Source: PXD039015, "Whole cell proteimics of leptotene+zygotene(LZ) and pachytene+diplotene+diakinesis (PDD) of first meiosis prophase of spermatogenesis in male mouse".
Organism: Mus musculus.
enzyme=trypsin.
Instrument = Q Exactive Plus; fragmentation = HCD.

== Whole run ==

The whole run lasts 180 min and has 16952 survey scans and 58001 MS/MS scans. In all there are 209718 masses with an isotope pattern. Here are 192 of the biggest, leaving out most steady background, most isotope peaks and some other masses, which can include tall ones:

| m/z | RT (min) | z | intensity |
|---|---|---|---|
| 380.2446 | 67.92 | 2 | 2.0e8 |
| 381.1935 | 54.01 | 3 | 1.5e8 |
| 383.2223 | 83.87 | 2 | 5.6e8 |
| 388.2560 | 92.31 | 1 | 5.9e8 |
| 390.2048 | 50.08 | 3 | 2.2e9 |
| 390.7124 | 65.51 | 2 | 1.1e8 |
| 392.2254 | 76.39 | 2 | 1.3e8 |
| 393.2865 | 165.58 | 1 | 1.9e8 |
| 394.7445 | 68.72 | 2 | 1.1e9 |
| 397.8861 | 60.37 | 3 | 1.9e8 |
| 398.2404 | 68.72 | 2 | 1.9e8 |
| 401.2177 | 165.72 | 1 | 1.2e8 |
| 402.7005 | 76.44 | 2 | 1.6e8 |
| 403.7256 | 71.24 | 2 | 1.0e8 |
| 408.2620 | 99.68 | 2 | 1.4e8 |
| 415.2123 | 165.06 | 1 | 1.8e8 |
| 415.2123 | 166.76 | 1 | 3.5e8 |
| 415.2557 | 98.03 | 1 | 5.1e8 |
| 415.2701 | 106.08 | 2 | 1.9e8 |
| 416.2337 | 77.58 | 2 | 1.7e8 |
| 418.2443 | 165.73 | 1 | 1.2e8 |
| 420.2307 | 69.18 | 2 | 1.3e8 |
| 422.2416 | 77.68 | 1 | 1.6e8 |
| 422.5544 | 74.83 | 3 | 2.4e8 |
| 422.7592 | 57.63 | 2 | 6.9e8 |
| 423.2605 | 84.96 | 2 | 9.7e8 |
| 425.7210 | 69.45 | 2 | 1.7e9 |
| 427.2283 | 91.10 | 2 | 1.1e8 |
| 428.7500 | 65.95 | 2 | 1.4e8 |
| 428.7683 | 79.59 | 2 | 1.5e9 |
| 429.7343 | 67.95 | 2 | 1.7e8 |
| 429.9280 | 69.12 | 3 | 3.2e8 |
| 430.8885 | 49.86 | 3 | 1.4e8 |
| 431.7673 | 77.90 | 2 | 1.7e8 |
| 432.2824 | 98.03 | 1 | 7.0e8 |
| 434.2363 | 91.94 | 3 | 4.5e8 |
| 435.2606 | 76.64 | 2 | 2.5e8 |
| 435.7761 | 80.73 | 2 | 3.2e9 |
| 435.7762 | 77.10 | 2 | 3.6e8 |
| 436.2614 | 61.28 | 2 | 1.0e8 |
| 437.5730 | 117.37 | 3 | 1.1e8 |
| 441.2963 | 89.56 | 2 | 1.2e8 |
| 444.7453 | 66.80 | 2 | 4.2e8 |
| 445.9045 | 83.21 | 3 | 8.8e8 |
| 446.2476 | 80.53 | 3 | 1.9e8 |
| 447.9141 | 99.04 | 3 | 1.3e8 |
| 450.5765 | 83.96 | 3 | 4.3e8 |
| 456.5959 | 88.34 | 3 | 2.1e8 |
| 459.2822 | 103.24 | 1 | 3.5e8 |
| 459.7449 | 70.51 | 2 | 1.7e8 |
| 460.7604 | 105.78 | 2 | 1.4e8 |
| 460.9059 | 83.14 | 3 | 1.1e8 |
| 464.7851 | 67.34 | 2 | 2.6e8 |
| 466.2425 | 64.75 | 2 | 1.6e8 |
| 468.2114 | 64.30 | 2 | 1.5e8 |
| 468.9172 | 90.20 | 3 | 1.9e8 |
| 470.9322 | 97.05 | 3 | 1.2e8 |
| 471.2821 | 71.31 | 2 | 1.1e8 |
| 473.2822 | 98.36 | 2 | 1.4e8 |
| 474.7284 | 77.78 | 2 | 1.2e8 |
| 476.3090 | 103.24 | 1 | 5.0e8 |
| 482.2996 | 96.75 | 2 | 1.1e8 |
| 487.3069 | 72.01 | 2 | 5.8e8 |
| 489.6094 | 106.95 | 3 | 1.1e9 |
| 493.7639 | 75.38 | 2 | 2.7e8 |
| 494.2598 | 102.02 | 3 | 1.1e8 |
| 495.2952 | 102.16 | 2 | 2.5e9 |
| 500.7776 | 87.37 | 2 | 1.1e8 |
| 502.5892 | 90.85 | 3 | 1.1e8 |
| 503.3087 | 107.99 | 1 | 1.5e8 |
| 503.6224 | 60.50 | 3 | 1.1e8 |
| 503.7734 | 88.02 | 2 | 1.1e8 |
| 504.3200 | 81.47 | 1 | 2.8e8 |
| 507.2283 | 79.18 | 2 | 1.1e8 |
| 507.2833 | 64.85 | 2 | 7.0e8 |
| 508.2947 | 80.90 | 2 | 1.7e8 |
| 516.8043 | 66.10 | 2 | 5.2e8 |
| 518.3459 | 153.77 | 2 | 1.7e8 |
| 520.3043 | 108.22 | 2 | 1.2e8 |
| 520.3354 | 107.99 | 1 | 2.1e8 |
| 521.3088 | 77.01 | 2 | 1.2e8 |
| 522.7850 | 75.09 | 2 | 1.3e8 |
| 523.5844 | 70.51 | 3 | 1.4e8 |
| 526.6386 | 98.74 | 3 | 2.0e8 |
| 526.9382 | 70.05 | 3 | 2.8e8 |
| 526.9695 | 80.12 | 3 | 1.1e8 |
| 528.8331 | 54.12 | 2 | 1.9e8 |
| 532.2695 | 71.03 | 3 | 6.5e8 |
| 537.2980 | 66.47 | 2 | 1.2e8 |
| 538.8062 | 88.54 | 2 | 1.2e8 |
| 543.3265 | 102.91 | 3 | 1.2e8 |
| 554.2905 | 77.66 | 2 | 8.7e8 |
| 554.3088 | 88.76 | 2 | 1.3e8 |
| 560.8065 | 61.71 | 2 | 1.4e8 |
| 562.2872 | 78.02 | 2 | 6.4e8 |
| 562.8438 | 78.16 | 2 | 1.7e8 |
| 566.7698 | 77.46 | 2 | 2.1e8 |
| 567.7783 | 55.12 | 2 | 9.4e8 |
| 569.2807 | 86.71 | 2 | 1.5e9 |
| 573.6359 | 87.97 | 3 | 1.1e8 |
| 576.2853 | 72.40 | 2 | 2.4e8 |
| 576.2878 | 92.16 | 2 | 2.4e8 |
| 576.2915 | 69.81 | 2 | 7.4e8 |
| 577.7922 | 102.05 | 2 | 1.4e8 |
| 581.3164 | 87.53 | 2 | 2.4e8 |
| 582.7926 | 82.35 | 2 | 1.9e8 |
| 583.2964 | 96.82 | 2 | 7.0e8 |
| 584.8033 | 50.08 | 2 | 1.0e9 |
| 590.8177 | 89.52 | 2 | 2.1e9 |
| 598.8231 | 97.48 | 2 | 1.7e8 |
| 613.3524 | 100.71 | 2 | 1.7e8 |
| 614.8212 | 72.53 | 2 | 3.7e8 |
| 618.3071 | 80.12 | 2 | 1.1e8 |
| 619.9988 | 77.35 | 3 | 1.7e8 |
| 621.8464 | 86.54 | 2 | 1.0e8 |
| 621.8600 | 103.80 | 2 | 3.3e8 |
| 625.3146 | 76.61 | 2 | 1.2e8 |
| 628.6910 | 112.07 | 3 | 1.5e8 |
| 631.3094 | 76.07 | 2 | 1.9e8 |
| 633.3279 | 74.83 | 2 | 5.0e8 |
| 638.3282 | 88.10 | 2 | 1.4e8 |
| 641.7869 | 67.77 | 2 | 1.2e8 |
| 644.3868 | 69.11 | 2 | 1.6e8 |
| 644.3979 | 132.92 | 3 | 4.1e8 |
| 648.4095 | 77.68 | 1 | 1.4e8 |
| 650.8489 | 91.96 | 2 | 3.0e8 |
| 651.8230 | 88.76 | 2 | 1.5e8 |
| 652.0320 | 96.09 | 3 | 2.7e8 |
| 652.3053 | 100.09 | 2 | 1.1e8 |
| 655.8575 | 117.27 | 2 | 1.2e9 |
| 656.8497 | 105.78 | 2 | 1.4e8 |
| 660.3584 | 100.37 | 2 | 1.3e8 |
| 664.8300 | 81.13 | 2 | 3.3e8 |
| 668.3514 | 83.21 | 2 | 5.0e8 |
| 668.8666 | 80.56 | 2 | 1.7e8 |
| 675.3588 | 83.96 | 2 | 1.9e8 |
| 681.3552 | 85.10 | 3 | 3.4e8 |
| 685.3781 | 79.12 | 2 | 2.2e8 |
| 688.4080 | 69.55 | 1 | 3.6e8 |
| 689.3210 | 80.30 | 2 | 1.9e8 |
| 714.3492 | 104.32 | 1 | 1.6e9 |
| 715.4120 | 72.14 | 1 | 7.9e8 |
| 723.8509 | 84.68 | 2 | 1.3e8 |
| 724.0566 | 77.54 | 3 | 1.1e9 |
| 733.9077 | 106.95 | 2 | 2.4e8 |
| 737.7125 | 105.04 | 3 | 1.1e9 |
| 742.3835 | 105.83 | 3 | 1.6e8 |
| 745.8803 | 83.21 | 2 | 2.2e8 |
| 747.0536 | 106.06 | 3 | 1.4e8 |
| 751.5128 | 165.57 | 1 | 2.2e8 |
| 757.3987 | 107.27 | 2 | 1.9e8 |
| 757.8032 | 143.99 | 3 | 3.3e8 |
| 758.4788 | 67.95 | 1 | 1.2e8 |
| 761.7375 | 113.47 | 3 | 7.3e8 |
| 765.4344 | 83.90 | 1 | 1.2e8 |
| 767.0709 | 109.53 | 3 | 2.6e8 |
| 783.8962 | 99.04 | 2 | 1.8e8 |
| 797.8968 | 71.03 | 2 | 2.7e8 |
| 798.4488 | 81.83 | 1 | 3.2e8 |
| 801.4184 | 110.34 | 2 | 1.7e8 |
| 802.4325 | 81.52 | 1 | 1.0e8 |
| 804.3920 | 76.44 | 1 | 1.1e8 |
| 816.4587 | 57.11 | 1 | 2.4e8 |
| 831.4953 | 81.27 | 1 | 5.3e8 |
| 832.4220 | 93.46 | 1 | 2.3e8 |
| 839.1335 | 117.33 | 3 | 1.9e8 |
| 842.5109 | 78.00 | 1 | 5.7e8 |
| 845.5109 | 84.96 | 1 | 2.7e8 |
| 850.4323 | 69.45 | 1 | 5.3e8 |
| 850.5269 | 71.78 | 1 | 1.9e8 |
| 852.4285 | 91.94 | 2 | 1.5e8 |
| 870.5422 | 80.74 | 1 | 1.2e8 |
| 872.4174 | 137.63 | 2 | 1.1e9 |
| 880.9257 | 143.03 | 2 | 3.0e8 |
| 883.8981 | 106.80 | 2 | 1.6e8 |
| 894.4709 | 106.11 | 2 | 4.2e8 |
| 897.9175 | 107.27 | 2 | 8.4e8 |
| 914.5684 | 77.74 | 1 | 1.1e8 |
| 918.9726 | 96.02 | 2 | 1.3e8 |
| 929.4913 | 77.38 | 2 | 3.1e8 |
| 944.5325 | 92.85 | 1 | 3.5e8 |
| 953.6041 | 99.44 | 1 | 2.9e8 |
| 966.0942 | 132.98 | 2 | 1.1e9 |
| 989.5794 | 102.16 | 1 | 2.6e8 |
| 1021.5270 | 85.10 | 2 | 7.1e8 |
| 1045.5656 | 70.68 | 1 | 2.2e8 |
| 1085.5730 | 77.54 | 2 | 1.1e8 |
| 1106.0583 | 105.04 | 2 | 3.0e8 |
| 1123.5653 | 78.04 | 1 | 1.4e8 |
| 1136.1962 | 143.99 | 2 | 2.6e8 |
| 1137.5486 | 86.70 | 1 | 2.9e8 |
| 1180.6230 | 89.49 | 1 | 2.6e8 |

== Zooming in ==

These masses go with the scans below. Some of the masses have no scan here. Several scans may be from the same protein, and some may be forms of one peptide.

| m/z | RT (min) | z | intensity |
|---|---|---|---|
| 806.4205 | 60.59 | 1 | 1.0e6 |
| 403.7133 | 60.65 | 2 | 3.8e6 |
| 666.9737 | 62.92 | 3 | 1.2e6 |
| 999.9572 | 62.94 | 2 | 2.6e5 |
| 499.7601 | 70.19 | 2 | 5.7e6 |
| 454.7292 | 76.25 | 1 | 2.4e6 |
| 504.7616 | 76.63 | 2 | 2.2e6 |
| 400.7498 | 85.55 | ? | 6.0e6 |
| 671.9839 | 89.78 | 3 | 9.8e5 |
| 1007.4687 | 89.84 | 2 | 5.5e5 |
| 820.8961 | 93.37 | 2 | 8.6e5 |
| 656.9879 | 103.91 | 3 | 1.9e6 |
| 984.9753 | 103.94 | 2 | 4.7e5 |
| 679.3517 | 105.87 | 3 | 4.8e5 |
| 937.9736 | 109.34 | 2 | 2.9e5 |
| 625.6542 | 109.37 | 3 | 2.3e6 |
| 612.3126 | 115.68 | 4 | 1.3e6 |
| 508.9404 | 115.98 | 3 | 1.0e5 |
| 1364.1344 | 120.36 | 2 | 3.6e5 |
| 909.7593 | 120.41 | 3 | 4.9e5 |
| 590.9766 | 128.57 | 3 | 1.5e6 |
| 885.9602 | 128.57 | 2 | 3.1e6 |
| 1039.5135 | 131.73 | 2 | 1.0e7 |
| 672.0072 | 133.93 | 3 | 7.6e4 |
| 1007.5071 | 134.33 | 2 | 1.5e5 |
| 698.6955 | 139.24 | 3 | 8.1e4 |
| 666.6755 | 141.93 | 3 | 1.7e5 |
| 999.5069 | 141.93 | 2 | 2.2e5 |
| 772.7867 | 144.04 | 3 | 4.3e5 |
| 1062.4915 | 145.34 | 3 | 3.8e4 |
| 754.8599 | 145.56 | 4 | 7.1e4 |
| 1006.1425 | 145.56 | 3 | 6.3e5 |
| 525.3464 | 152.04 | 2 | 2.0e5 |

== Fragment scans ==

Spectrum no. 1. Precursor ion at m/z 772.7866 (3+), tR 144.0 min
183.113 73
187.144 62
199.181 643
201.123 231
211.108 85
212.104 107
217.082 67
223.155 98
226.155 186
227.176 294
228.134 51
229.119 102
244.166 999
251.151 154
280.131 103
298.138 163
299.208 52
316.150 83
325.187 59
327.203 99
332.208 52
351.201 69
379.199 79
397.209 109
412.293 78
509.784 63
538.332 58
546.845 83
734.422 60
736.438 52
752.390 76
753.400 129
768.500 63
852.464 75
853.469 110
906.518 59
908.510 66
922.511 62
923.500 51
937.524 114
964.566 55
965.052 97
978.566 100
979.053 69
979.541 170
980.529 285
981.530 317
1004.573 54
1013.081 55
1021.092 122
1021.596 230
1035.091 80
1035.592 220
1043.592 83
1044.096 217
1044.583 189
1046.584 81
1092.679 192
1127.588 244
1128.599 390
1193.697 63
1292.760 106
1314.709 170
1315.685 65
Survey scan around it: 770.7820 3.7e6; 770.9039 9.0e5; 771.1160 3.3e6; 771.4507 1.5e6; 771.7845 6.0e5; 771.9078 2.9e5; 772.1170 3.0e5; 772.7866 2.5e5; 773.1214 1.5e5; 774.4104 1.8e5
Peak assignments: -
Suggested sequence: unknown

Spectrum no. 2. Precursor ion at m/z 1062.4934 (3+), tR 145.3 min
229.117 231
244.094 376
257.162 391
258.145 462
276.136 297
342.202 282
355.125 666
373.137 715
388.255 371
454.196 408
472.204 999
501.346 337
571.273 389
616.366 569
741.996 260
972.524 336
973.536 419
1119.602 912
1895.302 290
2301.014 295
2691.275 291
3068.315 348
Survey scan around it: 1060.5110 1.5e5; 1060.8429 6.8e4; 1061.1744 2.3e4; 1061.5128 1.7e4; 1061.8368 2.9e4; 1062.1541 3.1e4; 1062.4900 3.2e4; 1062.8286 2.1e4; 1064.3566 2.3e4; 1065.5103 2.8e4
Peak assignments: 388.255 -> y3, 501.346 -> y4, 616.366 -> y5, 972.524 -> y8, 1119.602 -> y9, 373.137 -> b3, 472.204 -> b4, 571.273 -> b5, 257.162 -> y2-H2O, 258.145 -> y2-NH3, 355.125 -> b3-H2O, 454.196 -> b4-H2O, 229.117 -> internal-DI, 244.094 -> internal-DQ, 276.136 -> internal-FQ, 342.202 -> internal-IDL, 973.536 -> y8 M+1
Suggested sequence: EDQVVQEESGFQDDEESLFQDIDLLQK picked at isotope +2 (probable, 85%)

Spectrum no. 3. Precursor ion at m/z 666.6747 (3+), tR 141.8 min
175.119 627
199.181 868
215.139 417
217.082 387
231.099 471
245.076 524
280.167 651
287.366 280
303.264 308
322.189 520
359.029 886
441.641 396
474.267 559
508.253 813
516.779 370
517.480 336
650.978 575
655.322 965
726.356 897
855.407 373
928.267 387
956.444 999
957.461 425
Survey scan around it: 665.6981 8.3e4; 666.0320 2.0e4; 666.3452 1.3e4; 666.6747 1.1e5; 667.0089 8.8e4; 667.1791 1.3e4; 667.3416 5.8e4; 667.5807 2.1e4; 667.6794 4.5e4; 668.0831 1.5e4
Peak assignments: 175.119 -> y1, 322.189 -> y2, 508.253 -> y4, 655.322 -> y5, 726.356 -> y6, 855.407 -> y7, 956.444 -> y8, 199.181 -> a2, 215.139 -> internal-IT, 217.082 -> internal-ES, 231.099 -> internal-TE
Suggested sequence: LLGGGIESMAITEAFGEFR (probable, 90%)

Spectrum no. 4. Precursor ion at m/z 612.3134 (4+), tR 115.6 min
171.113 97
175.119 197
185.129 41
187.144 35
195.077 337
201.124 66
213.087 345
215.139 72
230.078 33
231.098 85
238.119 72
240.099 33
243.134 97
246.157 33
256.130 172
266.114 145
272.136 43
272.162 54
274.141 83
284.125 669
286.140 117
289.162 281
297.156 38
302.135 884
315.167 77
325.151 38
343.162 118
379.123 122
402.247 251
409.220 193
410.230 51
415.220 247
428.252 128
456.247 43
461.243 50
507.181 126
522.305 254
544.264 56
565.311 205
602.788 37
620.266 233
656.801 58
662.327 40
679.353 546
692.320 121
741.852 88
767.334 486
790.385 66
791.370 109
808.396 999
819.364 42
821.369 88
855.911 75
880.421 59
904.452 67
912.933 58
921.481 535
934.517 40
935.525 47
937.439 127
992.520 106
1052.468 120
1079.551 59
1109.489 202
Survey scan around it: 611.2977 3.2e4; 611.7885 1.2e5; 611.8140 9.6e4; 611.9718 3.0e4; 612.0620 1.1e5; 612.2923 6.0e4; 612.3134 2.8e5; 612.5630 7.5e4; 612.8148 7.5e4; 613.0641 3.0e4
Peak assignments: 175.119 -> y1, 246.157 -> y2, 409.220 -> y3, 522.305 -> y4, 656.801 -> b11++, 692.320 -> b12++, 741.852 -> b13++, 855.911 -> b15++, 912.933 -> b16++, 201.124 -> a2, 272.162 -> a3
Suggested sequence: DIADRFNVDHEAVLDNVLYAR picked at isotope +1 (probable, 90%)

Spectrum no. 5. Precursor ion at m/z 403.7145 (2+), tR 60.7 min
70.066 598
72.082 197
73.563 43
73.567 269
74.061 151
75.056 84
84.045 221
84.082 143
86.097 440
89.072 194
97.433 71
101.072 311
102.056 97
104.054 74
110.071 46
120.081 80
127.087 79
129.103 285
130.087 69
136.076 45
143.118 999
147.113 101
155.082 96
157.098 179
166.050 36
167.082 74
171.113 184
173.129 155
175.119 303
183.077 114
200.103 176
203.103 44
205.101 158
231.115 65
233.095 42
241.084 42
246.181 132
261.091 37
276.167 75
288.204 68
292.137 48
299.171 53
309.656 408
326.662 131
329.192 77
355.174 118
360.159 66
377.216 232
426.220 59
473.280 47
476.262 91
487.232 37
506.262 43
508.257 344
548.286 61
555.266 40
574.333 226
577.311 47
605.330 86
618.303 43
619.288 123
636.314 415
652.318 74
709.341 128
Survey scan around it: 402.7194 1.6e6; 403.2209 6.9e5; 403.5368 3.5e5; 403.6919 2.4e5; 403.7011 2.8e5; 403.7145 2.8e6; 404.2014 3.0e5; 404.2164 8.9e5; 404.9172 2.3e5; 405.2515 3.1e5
Peak assignments: 175.119 -> y1, 276.167 -> y2, 377.216 -> y3, 508.257 -> y4, 636.314 -> y5, 171.113 -> b2, 299.171 -> b3, 618.303 -> y5-H2O, 619.288 -> y5-NH3, 309.656 -> y5-H2O++, 143.118 -> a2, 74.061 -> T immonium, 84.045 -> Q-NH3 immonium, 86.097 -> L/I immonium, 101.072 -> Q immonium, 104.054 -> M immonium
Suggested sequence: GIQMTTR (confident, 99%)

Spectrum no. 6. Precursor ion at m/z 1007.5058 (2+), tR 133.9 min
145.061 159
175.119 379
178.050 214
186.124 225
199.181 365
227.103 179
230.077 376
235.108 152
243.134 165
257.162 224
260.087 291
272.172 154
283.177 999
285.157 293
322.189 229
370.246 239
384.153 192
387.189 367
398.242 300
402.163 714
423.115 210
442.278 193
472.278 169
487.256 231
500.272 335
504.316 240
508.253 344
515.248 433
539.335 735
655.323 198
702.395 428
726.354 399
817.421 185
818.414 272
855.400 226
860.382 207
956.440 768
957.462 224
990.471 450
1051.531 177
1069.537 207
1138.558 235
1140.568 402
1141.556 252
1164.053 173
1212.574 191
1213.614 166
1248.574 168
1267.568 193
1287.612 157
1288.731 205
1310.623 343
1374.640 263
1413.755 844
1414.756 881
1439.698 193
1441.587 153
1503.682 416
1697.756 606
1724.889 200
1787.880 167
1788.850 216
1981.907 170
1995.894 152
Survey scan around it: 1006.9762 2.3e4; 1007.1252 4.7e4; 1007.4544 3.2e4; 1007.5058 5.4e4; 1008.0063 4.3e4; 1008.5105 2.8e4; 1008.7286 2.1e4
Compared with scan 3, this peptide measures about 15.99 Da heavier. Shared peaks include that scan's y1, y2, y4, y5, y6, y7 and y8.
Peak assignments: 175.119 -> y1, 322.189 -> y2, 508.253 -> y4, 655.323 -> y5, 726.354 -> y6, 855.400 -> y7, 956.440 -> y8, 1069.537 -> y9, 1140.568 -> y10, 1287.612 -> y11, 1374.640 -> y12, 1503.682 -> y13, 398.242 -> b5, 1051.531 -> y9-H2O, 199.181 -> a2, 370.246 -> a5, 285.157 -> internal-LGGG, 387.189 -> internal-GIES
Suggested sequence: LLGGGIESM(ox)AITEAFGEFR (confident, 99%)

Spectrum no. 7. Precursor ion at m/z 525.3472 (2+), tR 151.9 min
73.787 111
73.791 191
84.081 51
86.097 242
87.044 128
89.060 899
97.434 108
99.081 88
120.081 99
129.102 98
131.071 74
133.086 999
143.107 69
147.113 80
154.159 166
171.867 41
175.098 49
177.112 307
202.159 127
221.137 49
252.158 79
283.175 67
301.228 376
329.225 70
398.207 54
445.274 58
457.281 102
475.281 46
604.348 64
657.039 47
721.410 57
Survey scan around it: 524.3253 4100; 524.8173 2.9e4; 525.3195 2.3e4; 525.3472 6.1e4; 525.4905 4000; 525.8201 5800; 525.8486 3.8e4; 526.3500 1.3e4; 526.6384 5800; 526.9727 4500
Peak assignments: -
Suggested sequence: unassigned

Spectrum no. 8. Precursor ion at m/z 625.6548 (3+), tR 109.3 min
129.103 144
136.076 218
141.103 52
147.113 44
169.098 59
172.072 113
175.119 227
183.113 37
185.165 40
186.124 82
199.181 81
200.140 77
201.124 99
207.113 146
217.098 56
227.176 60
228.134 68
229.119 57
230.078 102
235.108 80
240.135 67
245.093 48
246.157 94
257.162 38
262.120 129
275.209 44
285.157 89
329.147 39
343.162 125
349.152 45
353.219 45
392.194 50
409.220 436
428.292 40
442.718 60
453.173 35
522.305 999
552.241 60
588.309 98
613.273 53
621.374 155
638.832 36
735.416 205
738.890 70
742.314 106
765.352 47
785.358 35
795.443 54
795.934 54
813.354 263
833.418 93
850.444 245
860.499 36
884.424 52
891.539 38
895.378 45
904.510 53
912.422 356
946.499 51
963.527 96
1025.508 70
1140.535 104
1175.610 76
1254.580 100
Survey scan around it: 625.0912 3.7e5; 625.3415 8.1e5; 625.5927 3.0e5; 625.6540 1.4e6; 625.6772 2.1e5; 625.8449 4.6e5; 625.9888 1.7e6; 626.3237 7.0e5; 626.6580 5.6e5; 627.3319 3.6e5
Peak assignments: 175.119 -> y1, 246.157 -> y2, 409.220 -> y3, 522.305 -> y4, 621.374 -> y5, 735.416 -> y6, 850.444 -> y7, 963.527 -> y8, 262.120 -> b2, 613.273 -> b5, 742.314 -> b6, 813.354 -> b7, 912.422 -> b8, 1025.508 -> b9, 1140.535 -> b10, 1254.580 -> b11, 392.194 -> y3-NH3, 833.418 -> y7-NH3, 946.499 -> y8-NH3, 245.093 -> b2-NH3, 785.358 -> a7, 884.424 -> a8, 201.124 -> internal-LD-CO, 207.113 -> internal-YA-CO, 229.119 -> internal-LD, 230.078 -> internal-DN, 235.108 -> internal-YA, 329.147 -> internal-NVD, 343.162 -> internal-LDN, 453.173 -> internal-DHEA, 136.076 -> Y immonium
Suggested sequence: FNVDHEAVLDNVLYAR (confident, 99%)

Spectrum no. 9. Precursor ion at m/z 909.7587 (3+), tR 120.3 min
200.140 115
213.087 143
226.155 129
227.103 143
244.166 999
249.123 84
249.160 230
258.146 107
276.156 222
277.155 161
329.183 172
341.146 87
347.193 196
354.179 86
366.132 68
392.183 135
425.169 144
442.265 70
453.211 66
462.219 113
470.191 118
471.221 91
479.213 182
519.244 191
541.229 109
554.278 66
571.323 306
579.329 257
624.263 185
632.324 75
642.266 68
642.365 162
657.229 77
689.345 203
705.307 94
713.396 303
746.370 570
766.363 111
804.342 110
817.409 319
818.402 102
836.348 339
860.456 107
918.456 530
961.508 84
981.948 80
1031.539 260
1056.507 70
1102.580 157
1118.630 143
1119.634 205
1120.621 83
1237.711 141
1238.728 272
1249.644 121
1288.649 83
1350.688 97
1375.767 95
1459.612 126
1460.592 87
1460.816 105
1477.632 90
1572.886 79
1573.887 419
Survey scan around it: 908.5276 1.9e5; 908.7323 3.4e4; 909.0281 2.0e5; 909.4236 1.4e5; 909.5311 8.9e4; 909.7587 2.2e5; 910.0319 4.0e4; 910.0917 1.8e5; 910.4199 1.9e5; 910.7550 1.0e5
Peak assignments: 276.156 -> y2, 347.193 -> y3, 462.219 -> y4, 519.244 -> y5, 632.324 -> y6, 689.345 -> y7, 746.370 -> y8, 817.409 -> y9, 918.456 -> y10, 1031.539 -> y11, 1102.580 -> y12, 1249.644 -> y13, 1350.688 -> y14, 277.155 -> b2, 392.183 -> b3, 479.213 -> b4, 705.307 -> b6, 836.348 -> b7, 1477.632 -> b13, 258.146 -> y2-H2O, 329.183 -> y3-H2O, 1459.612 -> b13-H2O, 1460.592 -> b13-NH3, 249.160 -> a2, 200.140 -> internal-AK, 227.103 -> internal-PE, 249.123 -> internal-TF, 341.146 -> internal-PEN, 366.132 -> internal-YDS, 470.191 -> internal-PENE, 541.229 -> internal-PENEA
Suggested sequence: IYDSPEMPENEATFAITAGGIGDAKE picked at isotope +1 (confident, 98%)

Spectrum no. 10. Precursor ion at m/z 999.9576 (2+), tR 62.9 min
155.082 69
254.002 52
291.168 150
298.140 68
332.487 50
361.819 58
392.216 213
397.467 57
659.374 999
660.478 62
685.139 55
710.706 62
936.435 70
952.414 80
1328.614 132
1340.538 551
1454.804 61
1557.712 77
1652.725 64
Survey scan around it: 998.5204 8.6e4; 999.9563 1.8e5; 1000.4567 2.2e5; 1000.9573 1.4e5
Peak assignments: 291.168 -> y3, 392.216 -> y4, 659.374 -> y7, 1328.614 -> y14, 1557.712 -> y16, 155.082 -> b2, 952.414 -> b10, 1340.538 -> b14, 298.140 -> internal-PEA
Suggested sequence: GPEASTQGSHGDTDPGLTGSK (probable, 90%)

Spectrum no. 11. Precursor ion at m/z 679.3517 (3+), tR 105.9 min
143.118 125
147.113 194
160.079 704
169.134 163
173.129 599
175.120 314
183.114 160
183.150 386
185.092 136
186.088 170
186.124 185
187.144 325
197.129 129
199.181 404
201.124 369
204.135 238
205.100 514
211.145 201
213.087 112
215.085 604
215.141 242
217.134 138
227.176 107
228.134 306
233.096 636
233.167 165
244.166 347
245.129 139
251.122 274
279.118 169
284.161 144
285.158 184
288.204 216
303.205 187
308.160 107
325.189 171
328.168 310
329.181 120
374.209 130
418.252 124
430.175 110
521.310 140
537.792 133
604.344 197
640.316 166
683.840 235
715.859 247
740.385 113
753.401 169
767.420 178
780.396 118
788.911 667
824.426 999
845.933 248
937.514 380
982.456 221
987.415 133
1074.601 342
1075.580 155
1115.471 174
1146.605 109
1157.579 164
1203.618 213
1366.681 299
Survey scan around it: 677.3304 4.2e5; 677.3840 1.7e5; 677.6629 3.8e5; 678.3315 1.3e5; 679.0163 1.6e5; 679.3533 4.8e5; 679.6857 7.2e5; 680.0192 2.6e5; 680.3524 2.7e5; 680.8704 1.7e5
Peak assignments: 175.120 -> y1, 604.344 -> y5, 824.426 -> y7, 937.514 -> y8, 537.792 -> y9++, 1203.618 -> y10, 1366.681 -> y11, 683.840 -> y11++, 740.385 -> y12++, 788.911 -> y13++, 845.933 -> y14++, 233.096 -> b2, 780.396 -> y13-NH3++, 215.085 -> b2-H2O, 328.168 -> b3-H2O, 205.100 -> a2, 325.189 -> internal-INP, 329.181 -> internal-TIN, 374.209 -> internal-PIY, 430.175 -> internal-YEH, 640.316 -> internal-PIYEH, 753.401 -> internal-PIYEHI
Suggested sequence: MTINPIYEHIGYTTLNR (confident, 99%)

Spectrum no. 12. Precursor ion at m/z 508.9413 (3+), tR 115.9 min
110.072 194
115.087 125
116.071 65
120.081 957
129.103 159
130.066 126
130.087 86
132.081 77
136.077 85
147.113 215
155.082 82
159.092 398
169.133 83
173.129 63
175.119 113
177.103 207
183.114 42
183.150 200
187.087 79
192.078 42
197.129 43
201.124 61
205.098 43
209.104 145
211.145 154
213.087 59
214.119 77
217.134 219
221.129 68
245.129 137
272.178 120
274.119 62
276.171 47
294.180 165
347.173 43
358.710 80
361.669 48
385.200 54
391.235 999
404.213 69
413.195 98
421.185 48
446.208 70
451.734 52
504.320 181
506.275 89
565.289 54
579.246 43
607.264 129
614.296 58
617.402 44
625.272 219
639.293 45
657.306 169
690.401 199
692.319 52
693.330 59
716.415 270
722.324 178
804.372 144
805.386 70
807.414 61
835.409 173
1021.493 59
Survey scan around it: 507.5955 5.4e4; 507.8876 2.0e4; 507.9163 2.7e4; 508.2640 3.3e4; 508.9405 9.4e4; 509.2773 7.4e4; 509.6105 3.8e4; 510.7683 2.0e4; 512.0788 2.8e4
Peak assignments: 147.113 -> y1, 294.180 -> y2, 391.235 -> y3, 504.320 -> y4, 690.401 -> y5, 205.098 -> b2, 413.195 -> b4, 625.272 -> b6, 722.324 -> b7, 361.669 -> b7++, 835.409 -> b8, 1021.493 -> b9, 129.103 -> y1-H2O, 130.087 -> y1-NH3, 276.171 -> y2-H2O, 187.087 -> b2-H2O, 607.264 -> b6-H2O, 177.103 -> a2, 385.200 -> a4, 807.414 -> a8, 183.150 -> internal-PL-CO, 209.104 -> internal-AH, 211.145 -> internal-PL, 213.087 -> internal-PD, 217.134 -> internal-PF-CO, 245.129 -> internal-PF, 421.185 -> internal-AHPD, 110.072 -> H immonium, 120.081 -> F immonium, 159.092 -> W immonium
Suggested sequence: GFAHPDPLWIPFK (confident, 99%)

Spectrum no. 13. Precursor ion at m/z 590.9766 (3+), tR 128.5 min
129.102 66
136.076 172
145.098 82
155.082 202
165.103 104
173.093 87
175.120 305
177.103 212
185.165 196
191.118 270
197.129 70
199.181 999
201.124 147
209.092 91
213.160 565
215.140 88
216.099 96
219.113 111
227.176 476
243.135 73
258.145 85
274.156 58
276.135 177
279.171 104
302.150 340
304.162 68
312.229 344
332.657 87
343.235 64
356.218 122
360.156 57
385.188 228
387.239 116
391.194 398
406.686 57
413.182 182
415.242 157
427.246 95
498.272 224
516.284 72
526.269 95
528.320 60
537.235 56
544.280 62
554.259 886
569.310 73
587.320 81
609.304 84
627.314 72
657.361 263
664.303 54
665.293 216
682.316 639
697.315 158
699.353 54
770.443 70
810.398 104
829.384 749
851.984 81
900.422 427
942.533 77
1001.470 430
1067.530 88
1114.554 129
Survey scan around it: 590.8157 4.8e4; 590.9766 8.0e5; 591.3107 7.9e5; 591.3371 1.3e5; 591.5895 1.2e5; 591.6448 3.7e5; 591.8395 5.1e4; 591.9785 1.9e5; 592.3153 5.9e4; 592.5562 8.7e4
Peak assignments: 175.120 -> y1, 304.162 -> y2, 391.194 -> y3, 554.259 -> y4, 682.316 -> y5, 829.384 -> y6, 900.422 -> y7, 1001.470 -> y8, 1114.554 -> y9, 227.176 -> b2, 356.218 -> b3, 657.361 -> b6, 770.443 -> b7, 942.533 -> b9, 537.235 -> y4-NH3, 664.303 -> y5-H2O, 665.293 -> y5-NH3, 332.657 -> y5-H2O++, 406.686 -> y6-NH3++, 699.353 -> y12-H2O++, 199.181 -> a2, 145.098 -> internal-TA-CO, 155.082 -> internal-PG, 173.093 -> internal-TA, 191.118 -> internal-AF-CO, 197.129 -> internal-LT-H2O, 215.140 -> internal-LT, 219.113 -> internal-AF, 243.135 -> internal-IE, 276.135 -> internal-FQ, 302.150 -> internal-PGF, 516.284 -> internal-PGFLT, 587.320 -> internal-PGFLTA, 136.076 -> Y immonium
Suggested sequence: LIEPGFLTAFQYSER (confident, 99%)

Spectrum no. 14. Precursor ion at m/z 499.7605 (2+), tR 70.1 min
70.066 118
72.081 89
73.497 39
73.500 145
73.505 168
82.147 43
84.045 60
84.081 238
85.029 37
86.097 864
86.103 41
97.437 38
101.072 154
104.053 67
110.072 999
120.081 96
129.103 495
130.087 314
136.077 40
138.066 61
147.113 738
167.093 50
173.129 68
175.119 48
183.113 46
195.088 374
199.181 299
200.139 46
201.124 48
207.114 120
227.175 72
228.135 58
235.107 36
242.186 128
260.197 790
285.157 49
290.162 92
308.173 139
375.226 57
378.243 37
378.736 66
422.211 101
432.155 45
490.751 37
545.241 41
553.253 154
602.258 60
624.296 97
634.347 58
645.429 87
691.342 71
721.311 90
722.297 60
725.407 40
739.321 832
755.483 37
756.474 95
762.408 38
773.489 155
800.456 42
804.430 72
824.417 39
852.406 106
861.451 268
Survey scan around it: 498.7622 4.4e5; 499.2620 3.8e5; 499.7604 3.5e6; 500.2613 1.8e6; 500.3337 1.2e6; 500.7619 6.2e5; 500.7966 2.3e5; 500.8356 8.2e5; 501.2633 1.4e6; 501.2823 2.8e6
Peak assignments: 147.113 -> y1, 260.197 -> y2, 375.226 -> y3, 691.342 -> y6, 804.430 -> y7, 861.451 -> y8, 195.088 -> b2, 308.173 -> b3, 422.211 -> b4, 553.253 -> b5, 624.296 -> b6, 739.321 -> b7, 852.406 -> b8, 129.103 -> y1-H2O, 130.087 -> y1-NH3, 242.186 -> y2-H2O, 290.162 -> b3-H2O, 721.311 -> b7-H2O, 722.297 -> b7-NH3, 167.093 -> a2, 490.751 -> p-H2O++, 200.139 -> internal-IN-CO, 228.135 -> internal-IN, 285.157 -> internal-GIN, 432.155 -> internal-NMAD, 84.081 -> K-NH3 immonium, 86.097 -> L/I immonium, 104.053 -> M immonium, 110.072 -> H immonium
Suggested sequence: HGINMADIK (confident, 99%)

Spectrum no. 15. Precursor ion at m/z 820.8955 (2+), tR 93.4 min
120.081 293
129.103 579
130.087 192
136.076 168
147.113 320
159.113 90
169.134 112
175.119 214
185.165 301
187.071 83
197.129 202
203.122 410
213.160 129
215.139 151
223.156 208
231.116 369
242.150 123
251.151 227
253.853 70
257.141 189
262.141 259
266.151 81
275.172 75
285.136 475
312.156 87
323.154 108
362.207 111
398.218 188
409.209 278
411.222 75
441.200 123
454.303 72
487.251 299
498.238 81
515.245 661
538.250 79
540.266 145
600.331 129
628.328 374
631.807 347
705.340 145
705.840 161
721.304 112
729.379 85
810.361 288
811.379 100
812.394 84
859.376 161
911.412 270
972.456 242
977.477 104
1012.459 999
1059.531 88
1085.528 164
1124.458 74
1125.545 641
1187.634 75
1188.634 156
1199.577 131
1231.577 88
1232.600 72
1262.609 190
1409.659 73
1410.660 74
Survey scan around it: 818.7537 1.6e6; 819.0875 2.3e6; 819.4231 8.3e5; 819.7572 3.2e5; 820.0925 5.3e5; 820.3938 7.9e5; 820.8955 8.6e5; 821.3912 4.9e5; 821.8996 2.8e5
Peak assignments: 147.113 -> y1, 262.141 -> y2, 409.209 -> y3, 538.250 -> y4, 810.361 -> y7, 911.412 -> y8, 1012.459 -> y9, 1125.545 -> y10, 1262.609 -> y11, 631.807 -> y11++, 1409.659 -> y12, 705.340 -> y12++, 231.116 -> b2, 515.245 -> b4, 628.328 -> b5, 729.379 -> b6, 1231.577 -> b11, 129.103 -> y1-H2O, 130.087 -> y1-NH3, 203.122 -> a2, 487.251 -> a4, 600.331 -> a5, 197.129 -> internal-IT-H2O, 215.139 -> internal-IT, 223.156 -> internal-HI-CO, 251.151 -> internal-HI, 257.141 -> internal-FH-CO, 285.136 -> internal-FH, 398.218 -> internal-FHI, 120.081 -> F immonium, 705.840 -> y12++ M+1, 1410.660 -> y12 M+1
Suggested sequence: MVFHITTGSQEFDK picked at isotope +1 (confident, 99%)

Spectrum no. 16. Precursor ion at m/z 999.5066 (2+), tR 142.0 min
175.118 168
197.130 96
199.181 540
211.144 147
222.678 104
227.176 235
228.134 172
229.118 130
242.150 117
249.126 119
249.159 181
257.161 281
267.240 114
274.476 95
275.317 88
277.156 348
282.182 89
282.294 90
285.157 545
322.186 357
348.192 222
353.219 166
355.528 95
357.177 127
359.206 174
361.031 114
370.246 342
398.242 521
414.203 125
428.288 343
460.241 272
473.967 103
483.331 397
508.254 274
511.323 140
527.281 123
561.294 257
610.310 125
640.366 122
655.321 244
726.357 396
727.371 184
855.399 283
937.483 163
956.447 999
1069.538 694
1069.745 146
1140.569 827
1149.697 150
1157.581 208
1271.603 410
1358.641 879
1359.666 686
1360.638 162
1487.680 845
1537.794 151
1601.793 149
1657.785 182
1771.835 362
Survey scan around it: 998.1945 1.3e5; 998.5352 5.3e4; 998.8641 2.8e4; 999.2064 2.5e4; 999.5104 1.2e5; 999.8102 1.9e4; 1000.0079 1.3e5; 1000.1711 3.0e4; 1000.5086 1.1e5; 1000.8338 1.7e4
Same neutral mass as scan 3, in a different charge state and at about the same time. Recurring here: scan 3's y1, y2, y4, y5, y6, y7 and y8.
Peak assignments: 175.118 -> y1, 322.186 -> y2, 508.254 -> y4, 655.321 -> y5, 726.357 -> y6, 855.399 -> y7, 956.447 -> y8, 1069.538 -> y9, 1140.569 -> y10, 1271.603 -> y11, 1358.641 -> y12, 1487.680 -> y13, 1657.785 -> y15, 1771.835 -> y17, 227.176 -> b2, 398.242 -> b5, 511.323 -> b6, 640.366 -> b7, 199.181 -> a2, 370.246 -> a5, 483.331 -> a6, 228.134 -> internal-LGG, 285.157 -> internal-LGGG, 357.177 -> internal-GGIE
Suggested sequence: LLGGGIESMAITEAFGEFR (confident, 99%)

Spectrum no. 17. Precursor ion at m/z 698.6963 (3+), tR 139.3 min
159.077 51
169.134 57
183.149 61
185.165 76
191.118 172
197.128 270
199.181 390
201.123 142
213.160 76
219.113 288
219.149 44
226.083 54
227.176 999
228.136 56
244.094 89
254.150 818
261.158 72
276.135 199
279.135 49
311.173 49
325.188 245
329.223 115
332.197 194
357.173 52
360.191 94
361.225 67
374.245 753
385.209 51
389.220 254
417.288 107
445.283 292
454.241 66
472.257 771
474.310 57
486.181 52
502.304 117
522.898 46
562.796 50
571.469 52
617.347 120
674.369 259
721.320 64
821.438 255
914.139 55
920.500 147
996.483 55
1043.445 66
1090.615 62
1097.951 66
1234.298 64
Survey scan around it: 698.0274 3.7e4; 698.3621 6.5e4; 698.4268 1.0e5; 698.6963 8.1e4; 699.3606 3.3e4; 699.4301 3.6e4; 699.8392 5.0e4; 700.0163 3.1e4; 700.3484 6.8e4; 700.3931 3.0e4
Peak assignments: 617.347 -> y5, 674.369 -> y6, 821.438 -> y7, 920.500 -> y8, 1090.615 -> y10, 244.094 -> b2, 226.083 -> b2-H2O
Suggested sequence: ENLMSAENLGIVFGPTLMR picked at isotope +2 (probable, 90%)

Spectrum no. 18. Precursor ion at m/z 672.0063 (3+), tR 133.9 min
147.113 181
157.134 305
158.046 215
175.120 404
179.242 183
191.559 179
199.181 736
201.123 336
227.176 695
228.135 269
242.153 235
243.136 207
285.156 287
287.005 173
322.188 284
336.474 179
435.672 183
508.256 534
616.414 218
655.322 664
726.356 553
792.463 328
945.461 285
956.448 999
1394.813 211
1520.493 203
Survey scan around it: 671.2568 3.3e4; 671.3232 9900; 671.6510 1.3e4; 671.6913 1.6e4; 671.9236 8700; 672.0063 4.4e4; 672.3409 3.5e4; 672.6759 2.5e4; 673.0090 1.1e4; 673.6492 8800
Same neutral mass as scan 6, in a different charge state and at about the same time. The peaks in common include scan 6's y1, y2, y4, y5, y6 and y8.
Peak assignments: 175.120 -> y1, 322.188 -> y2, 508.256 -> y4, 655.322 -> y5, 726.356 -> y6, 956.448 -> y8, 227.176 -> b2, 945.461 -> b10, 199.181 -> a2, 228.135 -> internal-LGG, 243.136 -> internal-IE, 285.156 -> internal-LGGG
Suggested sequence: LLGGGIESM(ox)AITEAFGEFR (probable, 90%)

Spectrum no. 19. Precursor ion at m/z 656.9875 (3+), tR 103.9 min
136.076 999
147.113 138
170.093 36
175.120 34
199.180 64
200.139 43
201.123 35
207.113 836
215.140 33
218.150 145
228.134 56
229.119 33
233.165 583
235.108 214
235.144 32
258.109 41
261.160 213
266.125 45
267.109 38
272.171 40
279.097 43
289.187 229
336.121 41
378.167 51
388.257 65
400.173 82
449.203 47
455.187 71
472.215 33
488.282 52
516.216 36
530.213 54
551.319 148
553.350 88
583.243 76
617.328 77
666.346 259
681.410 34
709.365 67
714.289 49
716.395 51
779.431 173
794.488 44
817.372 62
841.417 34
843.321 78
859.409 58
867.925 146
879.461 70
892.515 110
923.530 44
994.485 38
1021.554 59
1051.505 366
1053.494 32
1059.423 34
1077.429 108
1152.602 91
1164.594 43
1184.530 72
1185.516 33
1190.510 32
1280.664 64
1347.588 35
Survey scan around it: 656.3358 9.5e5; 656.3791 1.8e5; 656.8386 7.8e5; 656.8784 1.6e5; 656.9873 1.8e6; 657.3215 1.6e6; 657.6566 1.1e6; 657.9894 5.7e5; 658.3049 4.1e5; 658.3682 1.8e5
Peak assignments: 147.113 -> y1, 218.150 -> y2, 289.187 -> y3, 388.257 -> y4, 551.319 -> y5, 666.346 -> y6, 779.431 -> y7, 892.515 -> y8, 1021.554 -> y9, 1152.602 -> y10, 1280.664 -> y11, 709.365 -> y12++, 867.925 -> y15++, 235.108 -> b2, 1077.429 -> b9, 1190.510 -> b10, 200.139 -> y2-H2O, 201.123 -> y2-NH3, 859.409 -> y15-NH3++, 400.173 -> b7-H2O++, 1059.423 -> b9-H2O, 530.213 -> b9-H2O++, 207.113 -> a2, 229.119 -> internal-LD, 266.125 -> internal-HQ, 267.109 -> internal-EH, 279.097 -> internal-DY, 378.167 -> internal-DYV, 449.203 -> internal-DYVA, 455.187 -> internal-TSEH, 136.076 -> Y immonium
Suggested sequence: AYTSEHQMELLDYVAAK (confident, 99%)

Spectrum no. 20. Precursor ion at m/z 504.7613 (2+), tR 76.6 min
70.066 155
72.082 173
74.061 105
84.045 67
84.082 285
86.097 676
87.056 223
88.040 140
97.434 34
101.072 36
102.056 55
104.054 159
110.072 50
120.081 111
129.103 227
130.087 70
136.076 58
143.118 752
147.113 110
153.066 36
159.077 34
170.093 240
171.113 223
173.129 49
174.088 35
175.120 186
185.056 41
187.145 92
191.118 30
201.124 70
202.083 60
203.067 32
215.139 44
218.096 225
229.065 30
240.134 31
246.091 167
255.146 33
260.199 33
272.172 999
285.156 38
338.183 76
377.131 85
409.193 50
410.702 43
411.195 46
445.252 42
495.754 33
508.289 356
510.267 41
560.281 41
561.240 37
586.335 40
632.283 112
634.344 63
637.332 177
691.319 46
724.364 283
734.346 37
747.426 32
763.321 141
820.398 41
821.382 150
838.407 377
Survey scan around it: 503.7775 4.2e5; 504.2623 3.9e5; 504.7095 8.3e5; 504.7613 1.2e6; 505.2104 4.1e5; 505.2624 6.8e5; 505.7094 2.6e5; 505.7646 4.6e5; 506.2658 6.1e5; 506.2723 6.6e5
Peak assignments: 175.120 -> y1, 338.183 -> y2, 508.289 -> y4, 637.332 -> y5, 724.364 -> y6, 838.407 -> y7, 171.113 -> b2, 285.156 -> b3, 820.398 -> y7-H2O, 821.382 -> y7-NH3, 410.702 -> y7-H2O++, 411.195 -> y7-NH3++, 143.118 -> a2, 495.754 -> p-H2O++, 174.088 -> internal-NS-CO, 202.083 -> internal-NS, 84.045 -> E-H2O immonium, 86.097 -> L/I immonium, 87.056 -> N immonium, 102.056 -> E immonium, 136.076 -> Y immonium
Suggested sequence: GLNSEGLYR (confident, 99%)

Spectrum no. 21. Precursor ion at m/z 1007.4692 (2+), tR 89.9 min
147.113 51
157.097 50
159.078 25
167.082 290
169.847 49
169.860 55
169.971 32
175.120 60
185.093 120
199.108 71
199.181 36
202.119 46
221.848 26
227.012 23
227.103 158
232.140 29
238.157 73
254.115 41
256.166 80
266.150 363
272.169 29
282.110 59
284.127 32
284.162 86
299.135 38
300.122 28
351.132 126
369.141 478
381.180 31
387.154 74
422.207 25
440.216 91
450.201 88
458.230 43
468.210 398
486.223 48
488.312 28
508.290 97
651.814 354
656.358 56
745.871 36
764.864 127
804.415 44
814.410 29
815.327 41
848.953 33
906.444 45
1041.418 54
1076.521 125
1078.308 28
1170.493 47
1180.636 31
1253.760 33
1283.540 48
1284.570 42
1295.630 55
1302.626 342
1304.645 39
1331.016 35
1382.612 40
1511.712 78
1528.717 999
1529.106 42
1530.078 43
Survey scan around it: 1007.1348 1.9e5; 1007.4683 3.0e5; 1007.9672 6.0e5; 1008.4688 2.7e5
Peak assignments: 147.113 -> y1, 488.312 -> y4, 804.415 -> y7, 1076.521 -> y10, 1302.626 -> y12, 651.814 -> y12++, 1528.717 -> y14, 764.864 -> y14++, 906.444 -> y17++, 300.122 -> b3, 387.154 -> b4, 486.223 -> b5, 1511.712 -> y14-NH3, 282.110 -> b3-H2O, 369.141 -> b4-H2O, 468.210 -> b5-H2O, 458.230 -> a5, 157.097 -> internal-SP-CO, 167.082 -> internal-SP-H2O, 185.093 -> internal-SP, 199.108 -> internal-PE-CO, 227.103 -> internal-PE, 266.150 -> internal-PSV-H2O, 284.127 -> internal-PEG, 284.162 -> internal-PSV
Suggested sequence: DSPSVPEPEGSQSNDELVK (confident, 99%)

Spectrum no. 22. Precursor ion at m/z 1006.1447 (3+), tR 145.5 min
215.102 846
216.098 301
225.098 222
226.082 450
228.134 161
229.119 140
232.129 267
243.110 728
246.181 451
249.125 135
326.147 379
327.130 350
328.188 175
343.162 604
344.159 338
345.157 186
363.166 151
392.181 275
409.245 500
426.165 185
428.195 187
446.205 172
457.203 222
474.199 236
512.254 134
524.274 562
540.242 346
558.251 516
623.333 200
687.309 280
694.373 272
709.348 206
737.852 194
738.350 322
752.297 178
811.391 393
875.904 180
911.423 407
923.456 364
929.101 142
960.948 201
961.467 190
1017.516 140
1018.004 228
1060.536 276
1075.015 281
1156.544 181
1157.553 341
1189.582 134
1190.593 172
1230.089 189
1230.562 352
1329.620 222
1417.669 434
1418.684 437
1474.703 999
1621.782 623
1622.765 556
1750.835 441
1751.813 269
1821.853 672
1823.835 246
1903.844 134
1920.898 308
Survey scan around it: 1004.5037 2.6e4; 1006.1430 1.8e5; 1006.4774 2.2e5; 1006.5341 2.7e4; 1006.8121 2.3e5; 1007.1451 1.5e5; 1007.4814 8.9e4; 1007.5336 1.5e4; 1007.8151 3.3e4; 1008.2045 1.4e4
Peak assignments: 246.181 -> y2, 409.245 -> y3, 524.274 -> y4, 623.333 -> y5, 694.373 -> y6, 1060.536 -> y9, 1189.582 -> y10, 1417.669 -> y12, 709.348 -> y12++, 1474.703 -> y13, 737.852 -> y13++, 1621.782 -> y14, 811.391 -> y14++, 1750.835 -> y15, 875.904 -> y15++, 1821.853 -> y16, 911.423 -> y16++, 1920.898 -> y17, 960.948 -> y17++, 1017.516 -> y18++, 1075.015 -> y19++, 1156.544 -> y20++, 1230.089 -> y21++, 215.102 -> b2, 343.162 -> b3, 457.203 -> b4, 558.251 -> b5, 540.242 -> b5-H2O, 687.309 -> b6-H2O, 216.098 -> internal-NT, 228.134 -> internal-VQ, 229.119 -> internal-DI, 243.110 -> internal-QN, 249.125 -> internal-TF, 328.188 -> internal-DIV, 345.157 -> internal-NTF-H2O, 363.166 -> internal-NTF, 392.181 -> internal-YDI, 426.165 -> internal-FYD, 738.350 -> y13++ M+1, 1190.593 -> y10 M+1, 1418.684 -> y12 M+1
Suggested sequence: DVQNTFYDIVAEFGPMEHTQAVDYVK (confident, 99%)

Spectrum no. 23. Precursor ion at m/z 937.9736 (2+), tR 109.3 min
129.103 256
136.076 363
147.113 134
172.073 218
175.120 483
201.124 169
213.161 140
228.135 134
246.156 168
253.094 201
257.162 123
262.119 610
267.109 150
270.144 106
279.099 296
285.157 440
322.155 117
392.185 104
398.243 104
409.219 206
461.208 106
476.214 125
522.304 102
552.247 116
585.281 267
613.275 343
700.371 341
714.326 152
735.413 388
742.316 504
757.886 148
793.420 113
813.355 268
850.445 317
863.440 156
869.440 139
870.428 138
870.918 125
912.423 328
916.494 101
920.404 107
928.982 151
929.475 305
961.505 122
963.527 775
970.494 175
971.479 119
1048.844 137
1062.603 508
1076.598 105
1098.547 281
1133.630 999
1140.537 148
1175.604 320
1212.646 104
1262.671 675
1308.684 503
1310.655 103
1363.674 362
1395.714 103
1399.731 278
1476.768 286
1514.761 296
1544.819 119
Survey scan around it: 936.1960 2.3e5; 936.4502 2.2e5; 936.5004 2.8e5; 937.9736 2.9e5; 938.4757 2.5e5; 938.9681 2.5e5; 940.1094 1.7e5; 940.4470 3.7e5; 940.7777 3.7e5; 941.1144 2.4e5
The same neutral mass as scan 8, at another charge and at about the same time. Shared peaks include that scan's b10, y1, y2, y3, y4, y6, y7 and y8.
Peak assignments: 175.120 -> y1, 246.156 -> y2, 409.219 -> y3, 522.304 -> y4, 735.413 -> y6, 850.445 -> y7, 963.527 -> y8, 1062.603 -> y9, 1133.630 -> y10, 1262.671 -> y11, 1399.731 -> y12, 700.371 -> y12++, 1514.761 -> y13, 757.886 -> y13++, 262.119 -> b2, 476.214 -> b4, 613.275 -> b5, 742.316 -> b6, 813.355 -> b7, 912.423 -> b8, 1140.537 -> b10, 585.281 -> a5, 714.326 -> a6, 213.161 -> internal-VL, 253.094 -> internal-DH, 267.109 -> internal-HE, 136.076 -> Y immonium
Suggested sequence: FNVDHEAVLDNVLYAR (confident, 99%)
Likely co-fragmented peptide: YDLSSPIQTTSTLYER/2 at m/z 937.46, with 279.099 -> b2, 392.185 -> b3, 869.440 -> y7, 1098.547 -> y9, 1308.684 -> y11, 1395.714 -> y12

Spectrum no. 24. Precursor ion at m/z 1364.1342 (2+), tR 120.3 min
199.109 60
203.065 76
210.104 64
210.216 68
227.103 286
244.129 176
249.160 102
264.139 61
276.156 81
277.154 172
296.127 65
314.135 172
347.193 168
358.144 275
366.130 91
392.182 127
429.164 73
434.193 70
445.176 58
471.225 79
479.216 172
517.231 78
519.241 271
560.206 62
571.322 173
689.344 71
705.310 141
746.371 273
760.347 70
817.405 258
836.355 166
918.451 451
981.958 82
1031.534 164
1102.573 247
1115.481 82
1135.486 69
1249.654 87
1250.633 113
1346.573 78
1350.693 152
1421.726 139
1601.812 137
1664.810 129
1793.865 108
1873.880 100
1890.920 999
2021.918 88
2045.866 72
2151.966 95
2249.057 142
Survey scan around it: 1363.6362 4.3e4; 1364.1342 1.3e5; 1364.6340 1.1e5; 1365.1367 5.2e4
Peak assignments: 276.156 -> y2, 347.193 -> y3, 519.241 -> y5, 689.344 -> y7, 746.371 -> y8, 817.405 -> y9, 918.451 -> y10, 1031.534 -> y11, 1102.573 -> y12, 1249.654 -> y13, 1350.693 -> y14, 1421.726 -> y15, 1664.810 -> y17, 1793.865 -> y18, 1890.920 -> y19, 277.154 -> b2, 392.182 -> b3, 479.216 -> b4, 705.310 -> b6, 836.355 -> b7, 1873.880 -> y19-NH3, 249.160 -> a2, 199.109 -> internal-PE-CO, 203.065 -> internal-DS, 227.103 -> internal-PE, 314.135 -> internal-SPE, 358.144 -> internal-PEM, 366.130 -> internal-YDS, 429.164 -> internal-DSPE, 445.176 -> internal-SPEM
Suggested sequence: IYDSPEMPENEATFAITAGGIGDAKE picked at isotope +1 (confident, 99%)

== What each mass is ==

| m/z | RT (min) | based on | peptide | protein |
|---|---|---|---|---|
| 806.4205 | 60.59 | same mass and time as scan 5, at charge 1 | GIQMTTR | Dmc1 |
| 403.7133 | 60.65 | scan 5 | GIQMTTR | Dmc1 |
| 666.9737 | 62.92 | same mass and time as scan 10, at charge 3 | GPEASTQGSHGDTDPGLTGSK | a variant or close relative of Ncapd2 |
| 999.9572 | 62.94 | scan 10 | GPEASTQGSHGDTDPGLTGSK | a variant or close relative of Ncapd2 |
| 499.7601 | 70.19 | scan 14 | HGINMADIK | Dmc1 |
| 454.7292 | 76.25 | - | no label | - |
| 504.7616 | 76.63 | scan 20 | GLNSEGLYR | Chn1 |
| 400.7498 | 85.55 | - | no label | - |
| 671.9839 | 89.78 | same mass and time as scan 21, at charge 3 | DSPSVPEPEGSQSNDELVK | Ncapd2 |
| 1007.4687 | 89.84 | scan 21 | DSPSVPEPEGSQSNDELVK | Ncapd2 |
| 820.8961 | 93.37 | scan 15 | MVFHITTGSQEFDK picked at isotope +1 | Dmc1 |
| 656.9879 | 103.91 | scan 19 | AYTSEHQMELLDYVAAK | Dmc1 |
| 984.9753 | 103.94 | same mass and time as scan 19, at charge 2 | AYTSEHQMELLDYVAAK | Dmc1 |
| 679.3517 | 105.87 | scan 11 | MTINPIYEHIGYTTLNR | Chn1 |
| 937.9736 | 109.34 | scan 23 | FNVDHEAVLDNVLYAR | Dmc1 |
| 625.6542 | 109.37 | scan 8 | FNVDHEAVLDNVLYAR | Dmc1 |
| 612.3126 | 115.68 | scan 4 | DIADRFNVDHEAVLDNVLYAR picked at isotope +1 | Dmc1 |
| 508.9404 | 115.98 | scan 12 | GFAHPDPLWIPFK | Ncapd2 |
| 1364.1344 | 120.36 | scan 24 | IYDSPEMPENEATFAITAGGIGDAKE picked at isotope +1 | Dmc1 |
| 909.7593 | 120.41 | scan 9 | IYDSPEMPENEATFAITAGGIGDAKE picked at isotope +1 | Dmc1 |
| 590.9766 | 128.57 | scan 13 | LIEPGFLTAFQYSER | Dmc1 |
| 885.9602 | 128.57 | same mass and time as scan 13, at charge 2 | LIEPGFLTAFQYSER | Dmc1 |
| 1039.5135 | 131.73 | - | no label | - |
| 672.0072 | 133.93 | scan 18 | LLGGGIESM(ox)AITEAFGEFR | Dmc1 |
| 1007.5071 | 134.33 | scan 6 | LLGGGIESM(ox)AITEAFGEFR | Dmc1 |
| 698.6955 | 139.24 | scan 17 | ENLMSAENLGIVFGPTLMR picked at isotope +2 | Chn1 |
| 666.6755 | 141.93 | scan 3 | LLGGGIESMAITEAFGEFR | Dmc1 |
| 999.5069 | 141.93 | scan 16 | LLGGGIESMAITEAFGEFR | Dmc1 |
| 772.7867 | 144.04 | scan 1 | no label | - |
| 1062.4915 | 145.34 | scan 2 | EDQVVQEESGFQDDEESLFQDIDLLQK picked at isotope +2 | Dmc1 |
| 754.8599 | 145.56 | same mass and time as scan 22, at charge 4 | DVQNTFYDIVAEFGPMEHTQAVDYVK | Por |
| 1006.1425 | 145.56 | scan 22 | DVQNTFYDIVAEFGPMEHTQAVDYVK | Por |
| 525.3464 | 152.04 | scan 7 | no label | - |

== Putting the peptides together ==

- Scans 2, 3, 4, 5, 6, 8, 9, 13, 14, 15, 16, 18, 19, 23 and 24: 10 peptides of Meiotic recombination protein DMC1/LIM15 homolog (Dmc1, Q61880). These scans cover residues 3-38, 50-56, 80-94, 97-129, 172-209 and 315-340 of its 340 residues.
- Scans 10, 12 and 21: 3 peptides of Condensin complex subunit 1 (Ncapd2, Q8K2Z4) or of its close relatives.
- Scans 11, 17 and 20: 3 peptides of N-chimaerin (Chn1, Q91V57). These scans cover residues 137-153, 296-304 and 410-428 of its 459 residues.